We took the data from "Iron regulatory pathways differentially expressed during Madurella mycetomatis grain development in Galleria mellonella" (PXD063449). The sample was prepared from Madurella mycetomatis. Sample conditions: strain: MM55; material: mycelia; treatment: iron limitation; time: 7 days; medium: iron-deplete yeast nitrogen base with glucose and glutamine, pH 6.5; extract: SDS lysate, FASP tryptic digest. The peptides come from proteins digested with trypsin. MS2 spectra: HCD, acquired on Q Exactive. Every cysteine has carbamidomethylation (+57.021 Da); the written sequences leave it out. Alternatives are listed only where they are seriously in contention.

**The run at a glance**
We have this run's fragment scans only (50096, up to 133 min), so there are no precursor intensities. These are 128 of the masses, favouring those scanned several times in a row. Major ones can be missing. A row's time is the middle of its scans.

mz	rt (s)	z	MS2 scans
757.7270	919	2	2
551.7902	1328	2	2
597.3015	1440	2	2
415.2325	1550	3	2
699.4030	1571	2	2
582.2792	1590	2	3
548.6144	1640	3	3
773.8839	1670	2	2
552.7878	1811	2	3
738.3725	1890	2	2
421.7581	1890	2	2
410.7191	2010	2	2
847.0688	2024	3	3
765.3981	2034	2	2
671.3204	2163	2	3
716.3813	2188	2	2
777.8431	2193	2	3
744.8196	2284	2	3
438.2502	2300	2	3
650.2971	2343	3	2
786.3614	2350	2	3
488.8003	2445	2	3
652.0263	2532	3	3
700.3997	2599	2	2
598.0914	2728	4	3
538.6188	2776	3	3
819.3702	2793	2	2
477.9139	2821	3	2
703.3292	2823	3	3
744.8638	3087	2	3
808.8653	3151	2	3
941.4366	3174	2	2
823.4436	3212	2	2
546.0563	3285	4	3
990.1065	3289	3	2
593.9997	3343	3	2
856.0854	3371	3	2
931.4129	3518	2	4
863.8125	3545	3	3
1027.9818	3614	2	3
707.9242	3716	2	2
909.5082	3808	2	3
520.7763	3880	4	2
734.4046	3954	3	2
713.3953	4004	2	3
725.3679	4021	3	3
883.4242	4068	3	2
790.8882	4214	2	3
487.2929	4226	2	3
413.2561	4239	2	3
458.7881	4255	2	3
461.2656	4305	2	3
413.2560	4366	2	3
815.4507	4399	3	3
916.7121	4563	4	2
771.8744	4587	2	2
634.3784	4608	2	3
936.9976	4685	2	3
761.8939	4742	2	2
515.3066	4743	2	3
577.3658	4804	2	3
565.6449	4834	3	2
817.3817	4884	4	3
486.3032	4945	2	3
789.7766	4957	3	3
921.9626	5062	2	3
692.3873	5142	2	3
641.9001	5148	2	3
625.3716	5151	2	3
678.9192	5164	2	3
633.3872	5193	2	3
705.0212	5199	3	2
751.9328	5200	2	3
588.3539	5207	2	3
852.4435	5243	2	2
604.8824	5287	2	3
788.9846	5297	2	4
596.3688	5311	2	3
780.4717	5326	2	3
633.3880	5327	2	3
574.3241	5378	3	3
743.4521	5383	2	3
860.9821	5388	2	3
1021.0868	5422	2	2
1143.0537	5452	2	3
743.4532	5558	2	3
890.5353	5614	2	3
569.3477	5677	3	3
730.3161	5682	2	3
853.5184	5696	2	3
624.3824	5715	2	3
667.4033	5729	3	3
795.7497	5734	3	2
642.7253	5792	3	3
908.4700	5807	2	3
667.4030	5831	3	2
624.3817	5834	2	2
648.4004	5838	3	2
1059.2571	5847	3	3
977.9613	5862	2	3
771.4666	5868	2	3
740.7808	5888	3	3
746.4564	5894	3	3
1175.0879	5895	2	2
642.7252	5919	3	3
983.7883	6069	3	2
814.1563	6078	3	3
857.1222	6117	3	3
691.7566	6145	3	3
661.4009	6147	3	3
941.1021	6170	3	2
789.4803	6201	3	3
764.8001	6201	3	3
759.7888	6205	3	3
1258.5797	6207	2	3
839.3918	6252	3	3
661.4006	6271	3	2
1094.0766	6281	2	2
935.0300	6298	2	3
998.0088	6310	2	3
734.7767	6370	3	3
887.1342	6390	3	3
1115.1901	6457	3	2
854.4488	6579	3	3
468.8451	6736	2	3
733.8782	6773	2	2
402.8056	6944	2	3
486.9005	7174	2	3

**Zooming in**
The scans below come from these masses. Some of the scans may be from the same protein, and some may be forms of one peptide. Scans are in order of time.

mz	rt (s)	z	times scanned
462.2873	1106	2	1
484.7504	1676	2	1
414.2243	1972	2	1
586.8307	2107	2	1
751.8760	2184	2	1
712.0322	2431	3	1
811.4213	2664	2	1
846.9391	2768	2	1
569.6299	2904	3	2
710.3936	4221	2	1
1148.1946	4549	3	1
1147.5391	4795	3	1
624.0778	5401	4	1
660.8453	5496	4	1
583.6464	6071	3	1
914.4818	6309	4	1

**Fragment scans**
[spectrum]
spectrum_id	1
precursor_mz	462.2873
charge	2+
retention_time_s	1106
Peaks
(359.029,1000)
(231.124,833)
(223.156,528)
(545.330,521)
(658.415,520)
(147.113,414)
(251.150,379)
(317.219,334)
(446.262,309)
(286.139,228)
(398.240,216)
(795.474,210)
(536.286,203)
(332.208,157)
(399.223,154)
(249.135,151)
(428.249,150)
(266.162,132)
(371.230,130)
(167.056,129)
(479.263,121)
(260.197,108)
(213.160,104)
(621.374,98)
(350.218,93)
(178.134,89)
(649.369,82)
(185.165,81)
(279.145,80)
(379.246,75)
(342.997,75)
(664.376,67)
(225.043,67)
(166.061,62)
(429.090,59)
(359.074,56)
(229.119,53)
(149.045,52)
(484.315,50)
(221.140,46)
Potential peptides:
  KHIVEGLK (almost certain, 99%)
Source protein: Voltage-gated potassium channel subunit beta (MMYC01_203403, A0A175WAC4)
Assigned peaks: 147.11 (y1) | 260.20 (y2) | 317.22 (y3) | 446.26 (y4) | 545.33 (y5) | 658.42 (y6) | 795.47 (y7) | 398.24 (y7++) | 266.16 (b2) | 379.25 (b3) | 664.38 (b6) | 428.25 (y4-H2O) | 249.14 (b2-NH3) | 286.14 (int. VEG) | 350.22 (int. HIV) | 399.22 (int. IVEG) | 479.26 (int. HIVE)

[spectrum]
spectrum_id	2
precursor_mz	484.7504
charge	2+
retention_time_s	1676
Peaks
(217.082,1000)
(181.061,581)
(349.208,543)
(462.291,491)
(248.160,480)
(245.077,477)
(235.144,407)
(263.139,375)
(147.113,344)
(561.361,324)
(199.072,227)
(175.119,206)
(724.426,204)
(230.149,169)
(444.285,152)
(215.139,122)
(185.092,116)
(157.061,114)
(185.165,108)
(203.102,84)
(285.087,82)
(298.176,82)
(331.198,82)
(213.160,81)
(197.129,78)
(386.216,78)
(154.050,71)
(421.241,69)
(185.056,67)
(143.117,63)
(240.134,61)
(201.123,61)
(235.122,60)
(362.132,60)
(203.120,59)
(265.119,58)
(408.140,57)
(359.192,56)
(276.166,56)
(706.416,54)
Potential peptides:
  DEYVLTTK (almost certain, 99%)
Source protein: Voltage-gated potassium channel subunit beta (MMYC01_203403, A0A175WAC4)
Assigned peaks: 147.11 (y1) | 248.16 (y2) | 349.21 (y3) | 462.29 (y4) | 561.36 (y5) | 724.43 (y6) | 245.08 (b2) | 408.14 (b3) | 230.15 (y2-H2O) | 331.20 (y3-H2O) | 444.29 (y4-H2O) | 706.42 (y6-H2O) | 217.08 (a2) | 185.09 (int. TT-H2O) | 185.17 (int. VL-CO) | 197.13 (int. LT-H2O) | 203.10 (int. TT) | 213.16 (int. VL) | 215.14 (int. LT) | 235.14 (int. YV-CO) | 263.14 (int. YV)

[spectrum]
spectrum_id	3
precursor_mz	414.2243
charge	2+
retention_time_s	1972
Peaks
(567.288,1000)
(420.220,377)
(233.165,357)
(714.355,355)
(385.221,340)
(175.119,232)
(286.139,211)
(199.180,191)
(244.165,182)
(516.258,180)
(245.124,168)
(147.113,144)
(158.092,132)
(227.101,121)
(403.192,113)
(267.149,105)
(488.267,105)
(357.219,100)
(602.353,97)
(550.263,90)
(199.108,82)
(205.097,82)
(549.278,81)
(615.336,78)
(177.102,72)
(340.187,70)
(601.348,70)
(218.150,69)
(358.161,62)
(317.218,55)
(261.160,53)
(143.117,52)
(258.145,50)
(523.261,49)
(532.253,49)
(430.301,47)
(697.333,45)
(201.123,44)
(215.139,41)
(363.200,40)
Potential peptides:
  IFFGTSR (almost certain, 99%)
Source protein: Voltage-gated potassium channel subunit beta (MMYC01_203403, A0A175WAC4)
Assigned peaks: 175.12 (y1) | 363.20 (y3) | 420.22 (y4) | 567.29 (y5) | 714.36 (y6) | 261.16 (b2) | 158.09 (y1-NH3) | 245.12 (y2-NH3) | 403.19 (y4-NH3) | 549.28 (y5-H2O) | 550.26 (y5-NH3) | 697.33 (y6-NH3) | 233.17 (a2) | 177.10 (int. FG-CO) | 205.10 (int. FG)

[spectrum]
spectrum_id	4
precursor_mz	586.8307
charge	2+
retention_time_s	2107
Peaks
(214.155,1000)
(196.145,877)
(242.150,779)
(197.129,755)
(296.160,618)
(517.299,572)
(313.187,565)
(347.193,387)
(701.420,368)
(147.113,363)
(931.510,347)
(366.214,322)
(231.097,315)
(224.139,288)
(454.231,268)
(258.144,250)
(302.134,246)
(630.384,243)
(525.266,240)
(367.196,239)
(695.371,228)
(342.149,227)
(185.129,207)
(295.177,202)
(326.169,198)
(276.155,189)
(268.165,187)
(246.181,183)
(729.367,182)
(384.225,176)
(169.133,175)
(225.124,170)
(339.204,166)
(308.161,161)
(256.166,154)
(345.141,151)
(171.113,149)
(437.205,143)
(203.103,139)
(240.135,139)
Potential peptides:
  QITEAIGLAEK (almost certain, 99%)
Source protein: Voltage-gated potassium channel subunit beta (MMYC01_203403, A0A175WAC4)
Assigned peaks: 147.11 (y1) | 276.16 (y2) | 347.19 (y3) | 517.30 (y5) | 630.38 (y6) | 701.42 (y7) | 931.51 (y9) | 242.15 (b2) | 258.14 (y2-H2O) | 224.14 (b2-H2O) | 225.12 (b2-NH3) | 326.17 (b3-NH3) | 454.23 (b4-H2O) | 525.27 (b5-H2O) | 695.37 (b7-H2O) | 214.16 (a2) | 171.11 (int. IG) | 185.13 (int. AI) | 203.10 (int. TE-CO) | 231.10 (int. TE) | 302.13 (int. TEA)

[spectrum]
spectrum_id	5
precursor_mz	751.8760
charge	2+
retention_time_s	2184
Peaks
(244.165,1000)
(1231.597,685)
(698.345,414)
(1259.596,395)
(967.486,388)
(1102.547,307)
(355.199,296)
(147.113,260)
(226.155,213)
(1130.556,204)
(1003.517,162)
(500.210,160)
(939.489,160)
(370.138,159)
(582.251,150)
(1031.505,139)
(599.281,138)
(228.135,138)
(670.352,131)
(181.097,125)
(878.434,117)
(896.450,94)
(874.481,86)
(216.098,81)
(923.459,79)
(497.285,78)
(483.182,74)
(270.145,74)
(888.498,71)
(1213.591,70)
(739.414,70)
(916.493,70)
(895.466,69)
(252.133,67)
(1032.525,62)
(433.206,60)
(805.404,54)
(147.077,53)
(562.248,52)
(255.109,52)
Potential peptides:
  [Acetyl]-ADDRVVPTAYEPK (almost certain, 99%)
Source protein: Voltage-gated potassium channel subunit beta (MMYC01_203403, A0A175WAC4)
Assigned peaks: 147.11 (y1) | 244.17 (y2) | 805.40 (y7) | 500.21 (b4) | 599.28 (b5) | 698.35 (b6) | 896.45 (b8) | 967.49 (b9) | 1130.56 (b10) | 1259.60 (b11) | 226.16 (y2-H2O) | 355.20 (y3-H2O) | 483.18 (b4-NH3) | 582.25 (b5-NH3) | 878.43 (b8-H2O) | 670.35 (a6) | 939.49 (a9) | 1102.55 (a10) | 1231.60 (a11) | 252.13 (int. PTA-H2O) | 270.15 (int. PTA) | 433.21 (int. PTAY) | 562.25 (int. PTAYE)

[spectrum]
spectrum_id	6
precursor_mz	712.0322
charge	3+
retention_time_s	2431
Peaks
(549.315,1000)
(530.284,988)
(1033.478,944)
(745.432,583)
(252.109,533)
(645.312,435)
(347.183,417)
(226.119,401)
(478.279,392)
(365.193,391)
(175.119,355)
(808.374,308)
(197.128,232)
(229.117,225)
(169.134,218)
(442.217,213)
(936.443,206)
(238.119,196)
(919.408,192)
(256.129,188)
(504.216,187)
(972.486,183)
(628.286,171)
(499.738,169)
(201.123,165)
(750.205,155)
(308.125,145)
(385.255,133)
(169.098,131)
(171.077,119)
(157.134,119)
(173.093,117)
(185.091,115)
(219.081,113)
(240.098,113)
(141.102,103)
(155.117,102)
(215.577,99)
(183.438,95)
Potential peptides:
  HNLIAPVVEQPQYN[Deamidated]AFHR (almost certain, 99%)
Source protein: Voltage-gated potassium channel subunit beta (MMYC01_203403, A0A175WAC4)
Assigned peaks: 175.12 (y1) | 530.28 (y4) | 645.31 (y5) | 808.37 (y6) | 1033.48 (y8) | 252.11 (b2) | 365.19 (b3) | 478.28 (b4) | 549.32 (b5) | 745.43 (b7) | 442.22 (y3-NH3) | 628.29 (y5-NH3) | 919.41 (y7-NH3) | 347.18 (b3-H2O) | 141.10 (int. AP-CO) | 169.10 (int. AP) | 169.13 (int. PV-CO) | 197.13 (int. PV) | 201.12 (int. VE-CO) | 226.12 (int. QP) | 229.12 (int. VE)

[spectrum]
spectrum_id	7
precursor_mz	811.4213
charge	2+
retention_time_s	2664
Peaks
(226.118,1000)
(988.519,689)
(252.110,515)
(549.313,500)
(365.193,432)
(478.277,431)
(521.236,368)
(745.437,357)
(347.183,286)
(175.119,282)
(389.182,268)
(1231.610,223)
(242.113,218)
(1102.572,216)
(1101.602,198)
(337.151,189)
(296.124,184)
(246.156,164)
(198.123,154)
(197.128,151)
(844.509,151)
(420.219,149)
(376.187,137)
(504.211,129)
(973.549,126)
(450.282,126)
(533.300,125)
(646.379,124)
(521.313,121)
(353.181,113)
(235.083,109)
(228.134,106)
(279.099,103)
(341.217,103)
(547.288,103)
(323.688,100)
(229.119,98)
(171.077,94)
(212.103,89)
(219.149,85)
Against scan 6, this peptide measures about 512.25 Da lighter. Recurring here: scan 6's b2, b3, b4, b5 and b7. Shifted by that mass: scan 6's y6 to 296.12 (y2 here), y8 to 521.24 (y4 here).
Potential peptides:
  HNLIAPVVEQPQYN (almost certain, 99%)
Source protein: Voltage-gated potassium channel subunit beta (MMYC01_203403, A0A175WAC4)
Assigned peaks: 296.12 (y2) | 521.24 (y4) | 252.11 (b2) | 365.19 (b3) | 478.28 (b4) | 549.31 (b5) | 745.44 (b7) | 844.51 (b8) | 973.55 (b9) | 1101.60 (b10) | 279.10 (y2-NH3) | 504.21 (y4-NH3) | 235.08 (b2-NH3) | 347.18 (b3-H2O) | 450.28 (a4) | 197.13 (int. PV) | 198.12 (int. QP-CO) | 226.12 (int. QP) | 228.13 (int. NL) | 229.12 (int. VE) | 341.22 (int. NLI) | 389.18 (int. PQY)

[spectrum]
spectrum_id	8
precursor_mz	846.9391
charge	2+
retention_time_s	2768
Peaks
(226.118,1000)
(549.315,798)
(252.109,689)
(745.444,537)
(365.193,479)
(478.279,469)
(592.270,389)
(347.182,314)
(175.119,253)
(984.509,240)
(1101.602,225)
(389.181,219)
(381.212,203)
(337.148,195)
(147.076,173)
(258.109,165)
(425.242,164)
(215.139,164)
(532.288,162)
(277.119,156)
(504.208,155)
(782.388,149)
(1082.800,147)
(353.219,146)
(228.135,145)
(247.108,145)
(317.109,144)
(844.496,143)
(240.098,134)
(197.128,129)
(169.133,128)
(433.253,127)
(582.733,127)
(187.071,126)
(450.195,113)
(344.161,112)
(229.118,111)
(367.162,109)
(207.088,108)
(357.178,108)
Against scan 7, the neutral mass is about 71.04 Da heavier. The peaks in common include that scan's b2, b3, b4, b5, b7, b8 and b10. Moved by the same mass: scan 7's y2 to 367.16 (y3 here), y4 to 592.27 (y5 here).
Potential peptides:
  HNLIAPVVEQPQYNA (almost certain, 99%)
Source protein: Voltage-gated potassium channel subunit beta (MMYC01_203403, A0A175WAC4)
Assigned peaks: 367.16 (y3) | 592.27 (y5) | 252.11 (b2) | 365.19 (b3) | 478.28 (b4) | 549.32 (b5) | 745.44 (b7) | 844.50 (b8) | 1101.60 (b10) | 187.07 (y2-NH3) | 347.18 (b3-H2O) | 532.29 (b5-NH3) | 169.13 (int. PV-CO) | 197.13 (int. PV) | 226.12 (int. QP) | 228.14 (int. NL) | 229.12 (int. VE) | 240.10 (int. EQ-H2O) | 258.11 (int. EQ) | 357.18 (int. VEQ) | 389.18 (int. PQY) | 425.24 (int. PVVE)

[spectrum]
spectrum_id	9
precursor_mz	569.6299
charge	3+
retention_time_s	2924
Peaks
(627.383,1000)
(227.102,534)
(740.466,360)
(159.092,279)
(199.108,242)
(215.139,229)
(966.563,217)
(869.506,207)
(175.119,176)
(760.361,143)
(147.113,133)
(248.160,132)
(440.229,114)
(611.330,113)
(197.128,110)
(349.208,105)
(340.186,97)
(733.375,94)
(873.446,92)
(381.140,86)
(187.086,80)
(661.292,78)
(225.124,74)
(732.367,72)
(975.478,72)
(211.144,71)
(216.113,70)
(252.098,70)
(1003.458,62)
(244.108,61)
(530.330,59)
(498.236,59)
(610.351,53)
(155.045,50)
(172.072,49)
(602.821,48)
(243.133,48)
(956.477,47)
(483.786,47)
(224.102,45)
Compared with scan 2, the neutral mass is about 738.38 Da heavier. Recurring here: that scan's y1, y2 and y3.
Potential peptides:
  ELGWPRDEYVLTTK (highly likely, 90%)
Source protein: Voltage-gated potassium channel subunit beta (MMYC01_203403, A0A175WAC4)
Assigned peaks: 147.11 (y1) | 248.16 (y2) | 349.21 (y3) | 611.33 (y10++) | 243.13 (b2) | 602.82 (y10-NH3++) | 225.12 (b2-H2O) | 215.14 (a2) | 661.29 (int. PRDEY) | 760.36 (int. PRDEYV) | 159.09 (imm(W))
Likely interfering peptide: GNPELPLLER, 2+, precursor 569.32. Ions: 172.07 (b2) | 175.12 (y1) | 530.33 (y4) | 627.38 (y5) | 740.47 (y6) | 869.51 (y7) | 966.56 (y8)

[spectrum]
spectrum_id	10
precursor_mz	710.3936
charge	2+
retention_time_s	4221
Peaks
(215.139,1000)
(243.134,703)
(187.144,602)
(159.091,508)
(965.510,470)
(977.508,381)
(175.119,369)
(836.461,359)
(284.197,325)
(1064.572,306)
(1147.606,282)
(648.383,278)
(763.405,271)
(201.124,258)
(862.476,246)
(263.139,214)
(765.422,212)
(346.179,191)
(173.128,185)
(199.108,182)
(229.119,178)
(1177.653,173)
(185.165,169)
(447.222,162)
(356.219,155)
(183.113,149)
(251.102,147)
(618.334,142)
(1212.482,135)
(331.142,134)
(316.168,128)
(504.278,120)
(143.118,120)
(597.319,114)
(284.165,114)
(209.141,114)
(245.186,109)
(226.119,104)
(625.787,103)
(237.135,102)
Potential peptides:
  LEIVEAFTQTIR (almost certain, 99%)
Source protein: Voltage-gated potassium channel subunit beta (MMYC01_203403, A0A175WAC4)
Assigned peaks: 175.12 (y1) | 765.42 (y6) | 836.46 (y7) | 965.51 (y8) | 1064.57 (y9) | 1177.65 (y10) | 243.13 (b2) | 356.22 (b3) | 215.14 (a2) | 447.22 (int. VEAF)

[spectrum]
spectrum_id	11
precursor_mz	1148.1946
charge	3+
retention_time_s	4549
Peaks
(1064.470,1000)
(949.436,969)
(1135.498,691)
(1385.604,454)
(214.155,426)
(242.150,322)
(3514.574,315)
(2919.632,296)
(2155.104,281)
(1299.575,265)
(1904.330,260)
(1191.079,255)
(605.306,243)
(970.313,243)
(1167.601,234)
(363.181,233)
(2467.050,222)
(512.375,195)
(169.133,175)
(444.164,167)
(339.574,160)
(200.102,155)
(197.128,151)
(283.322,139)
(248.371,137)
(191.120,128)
Potential peptides:
  QILQTAWDHGIQTFDTAESYAN[Deamidated]GASEIEMGR via the M+2 peak (about even, 60%)
Source protein: Voltage-gated potassium channel subunit beta (MMYC01_203403, A0A175WAC4), if the peptide is right
Assigned peaks: 363.18 (y3) | 605.31 (y5) | 949.44 (y9) | 1064.47 (y10) | 1135.50 (y11) | 1385.60 (y13) | 242.15 (b2) | 2467.05 (y23-H2O) | 214.16 (a2)

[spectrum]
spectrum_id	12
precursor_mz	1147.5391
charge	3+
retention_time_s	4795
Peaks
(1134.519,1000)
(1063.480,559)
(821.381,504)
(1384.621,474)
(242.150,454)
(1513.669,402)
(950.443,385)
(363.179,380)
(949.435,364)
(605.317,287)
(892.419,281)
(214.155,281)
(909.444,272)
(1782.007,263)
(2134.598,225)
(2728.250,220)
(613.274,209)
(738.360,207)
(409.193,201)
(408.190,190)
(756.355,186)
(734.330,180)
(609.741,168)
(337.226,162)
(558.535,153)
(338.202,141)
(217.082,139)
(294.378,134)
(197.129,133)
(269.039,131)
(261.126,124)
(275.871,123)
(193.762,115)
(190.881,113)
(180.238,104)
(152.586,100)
Potential peptides:
  QILQTAWDHGIQTFDTAESYANGASEIEMGR via the M+1 peak (highly likely, 90%)
Source protein: Voltage-gated potassium channel subunit beta (MMYC01_203403, A0A175WAC4)
Assigned peaks: 363.18 (y3) | 605.32 (y5) | 821.38 (y7) | 892.42 (y8) | 949.44 (y9) | 1063.48 (y10) | 1134.52 (y11) | 1384.62 (y13) | 1513.67 (y14) | 242.15 (b2) | 337.23 (b3-H2O) | 338.20 (b3-NH3) | 738.36 (b13-NH3++) | 214.16 (a2) | 217.08 (int. DT) | 950.44 (y9 isotope)

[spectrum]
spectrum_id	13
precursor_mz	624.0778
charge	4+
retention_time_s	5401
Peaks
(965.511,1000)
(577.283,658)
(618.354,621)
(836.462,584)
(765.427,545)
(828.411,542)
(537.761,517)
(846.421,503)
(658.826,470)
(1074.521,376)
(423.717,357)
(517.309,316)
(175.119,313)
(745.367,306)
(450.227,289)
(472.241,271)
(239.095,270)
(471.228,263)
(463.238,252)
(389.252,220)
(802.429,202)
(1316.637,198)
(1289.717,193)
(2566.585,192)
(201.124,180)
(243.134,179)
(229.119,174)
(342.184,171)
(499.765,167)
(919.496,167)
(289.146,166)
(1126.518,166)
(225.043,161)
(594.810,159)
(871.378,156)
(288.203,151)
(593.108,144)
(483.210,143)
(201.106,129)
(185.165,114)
Against scan 10, the neutral mass is about 1073.51 Da heavier. Shared peaks include that scan's y1, y6, y7 and y8. Shifted by that mass: scan 10's b2 to 1316.64 (b12 here).
Potential peptides:
  AHRPDPATPMLEIVEAFTQTIR (almost certain, 99%)
Source protein: Voltage-gated potassium channel subunit beta (MMYC01_203403, A0A175WAC4)
Assigned peaks: 175.12 (y1) | 288.20 (y2) | 389.25 (y3) | 517.31 (y4) | 618.35 (y5) | 765.43 (y6) | 836.46 (y7) | 965.51 (y8) | 577.28 (b5) | 289.15 (b5++) | 745.37 (b7) | 846.42 (b8) | 423.72 (b8++) | 472.24 (b9++) | 1074.52 (b10) | 537.76 (b10++) | 1316.64 (b12) | 658.83 (b12++) | 828.41 (b8-H2O) | 463.24 (b9-H2O++) | 201.12 (int. VE-CO) | 229.12 (int. VE) | 243.13 (int. LE) | 342.18 (int. PML) | 471.23 (int. PMLE)

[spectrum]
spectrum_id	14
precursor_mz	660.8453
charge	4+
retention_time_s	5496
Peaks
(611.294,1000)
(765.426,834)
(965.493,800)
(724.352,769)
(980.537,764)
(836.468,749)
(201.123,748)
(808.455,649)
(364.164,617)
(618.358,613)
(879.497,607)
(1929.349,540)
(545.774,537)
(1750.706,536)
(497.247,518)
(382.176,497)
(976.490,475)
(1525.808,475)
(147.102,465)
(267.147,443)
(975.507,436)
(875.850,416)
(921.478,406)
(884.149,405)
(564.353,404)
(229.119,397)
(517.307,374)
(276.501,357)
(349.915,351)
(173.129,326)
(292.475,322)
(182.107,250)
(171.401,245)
Compared with scan 13, this peptide measures about 147.07 Da heavier. The peaks in common include that scan's y4, y5, y6, y7 and y8. Shifted by that mass, divided by the ion's charge: scan 13's b5 to 724.35 (b6 here), b8++ to 497.25 (b9++ here), b9++ to 545.77 (b10++ here), b10++ to 611.29 (b11++ here).
Potential peptides:
  FAHRPDPATPMLEIVEAFTQTIR (highly likely, 90%)
Source protein: Voltage-gated potassium channel subunit beta (MMYC01_203403, A0A175WAC4)
Assigned peaks: 517.31 (y4) | 618.36 (y5) | 765.43 (y6) | 836.47 (y7) | 965.49 (y8) | 724.35 (b6) | 497.25 (b9++) | 545.77 (b10++) | 611.29 (b11++)

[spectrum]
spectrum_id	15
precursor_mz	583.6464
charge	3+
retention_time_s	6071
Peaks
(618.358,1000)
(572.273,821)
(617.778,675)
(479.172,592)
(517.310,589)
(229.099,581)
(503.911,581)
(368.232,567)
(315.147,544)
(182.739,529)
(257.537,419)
Against scan 13, the neutral mass is about 744.36 Da lighter. Shared peaks include scan 13's y4 and y5. Shifted by that mass: that scan's b12 to 572.27 (b5 here).
Potential peptides:
  TPMLEIVEAFTQTIR (about even, 60%)
Source protein: Voltage-gated potassium channel subunit beta (MMYC01_203403, A0A175WAC4), if the peptide is right
Assigned peaks: 517.31 (y4) | 618.36 (y5) | 572.27 (b5)

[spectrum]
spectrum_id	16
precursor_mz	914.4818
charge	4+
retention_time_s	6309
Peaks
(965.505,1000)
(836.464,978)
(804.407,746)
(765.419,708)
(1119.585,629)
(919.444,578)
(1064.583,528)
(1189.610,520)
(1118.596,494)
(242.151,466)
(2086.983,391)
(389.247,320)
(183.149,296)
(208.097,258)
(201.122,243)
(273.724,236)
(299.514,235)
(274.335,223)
Relative to scan 14, the neutral mass is about 1014.55 Da heavier. Recurring here: scan 14's y6, y7 and y8.
Potential peptides:
  LQTPYVDVVFAHRPDPATPMLEIVEAFTQTIR (about even, 60%)
Source protein: Voltage-gated potassium channel subunit beta (MMYC01_203403, A0A175WAC4), if the peptide is right
Assigned peaks: 389.25 (y3) | 765.42 (y6) | 836.46 (y7) | 965.51 (y8) | 1064.58 (y9) | 242.15 (b2)

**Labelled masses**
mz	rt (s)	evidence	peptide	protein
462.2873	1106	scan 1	KHIVEGLK	Voltage-gated potassium channel subunit beta (A0A175WAC4)
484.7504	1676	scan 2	DEYVLTTK	Voltage-gated potassium channel subunit beta (A0A175WAC4)
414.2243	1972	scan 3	IFFGTSR	Voltage-gated potassium channel subunit beta (A0A175WAC4)
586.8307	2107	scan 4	QITEAIGLAEK	Voltage-gated potassium channel subunit beta (A0A175WAC4)
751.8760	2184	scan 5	[Acetyl]-ADDRVVPTAYEPK	Voltage-gated potassium channel subunit beta (A0A175WAC4)
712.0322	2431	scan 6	HNLIAPVVEQPQYN[Deamidated]AFHR	Voltage-gated potassium channel subunit beta (A0A175WAC4)
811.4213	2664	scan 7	HNLIAPVVEQPQYN	Voltage-gated potassium channel subunit beta (A0A175WAC4)
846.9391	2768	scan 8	HNLIAPVVEQPQYNA	Voltage-gated potassium channel subunit beta (A0A175WAC4)
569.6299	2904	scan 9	ELGWPRDEYVLTTK	Voltage-gated potassium channel subunit beta (A0A175WAC4)
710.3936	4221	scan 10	LEIVEAFTQTIR	Voltage-gated potassium channel subunit beta (A0A175WAC4)
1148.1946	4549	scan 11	QILQTAWDHGIQTFDTAESYAN[Deamidated]GASEIEMGR via the M+2 peak (uncertain)	Voltage-gated potassium channel subunit beta (A0A175WAC4), if the peptide is right
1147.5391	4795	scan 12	QILQTAWDHGIQTFDTAESYANGASEIEMGR via the M+1 peak	Voltage-gated potassium channel subunit beta (A0A175WAC4)
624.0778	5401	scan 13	AHRPDPATPMLEIVEAFTQTIR	Voltage-gated potassium channel subunit beta (A0A175WAC4)
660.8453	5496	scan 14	FAHRPDPATPMLEIVEAFTQTIR	Voltage-gated potassium channel subunit beta (A0A175WAC4)
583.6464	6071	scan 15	TPMLEIVEAFTQTIR (uncertain)	Voltage-gated potassium channel subunit beta (A0A175WAC4), if the peptide is right
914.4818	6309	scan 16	LQTPYVDVVFAHRPDPATPMLEIVEAFTQTIR (uncertain)	Voltage-gated potassium channel subunit beta (A0A175WAC4), if the peptide is right

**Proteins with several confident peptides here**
- Scans 1, 2, 3, 4, 5, 6, 7, 8, 9, 10, 12, 13 and 14: 13 peptides of Voltage-gated potassium channel subunit beta (MMYC01_203403, A0A175WAC4). These scans cover residues 2-14, 50-80, 84-104, 115-122, 137-159 and 176-204 of its 353 residues. Scans 11, 15 and 16 may belong here too.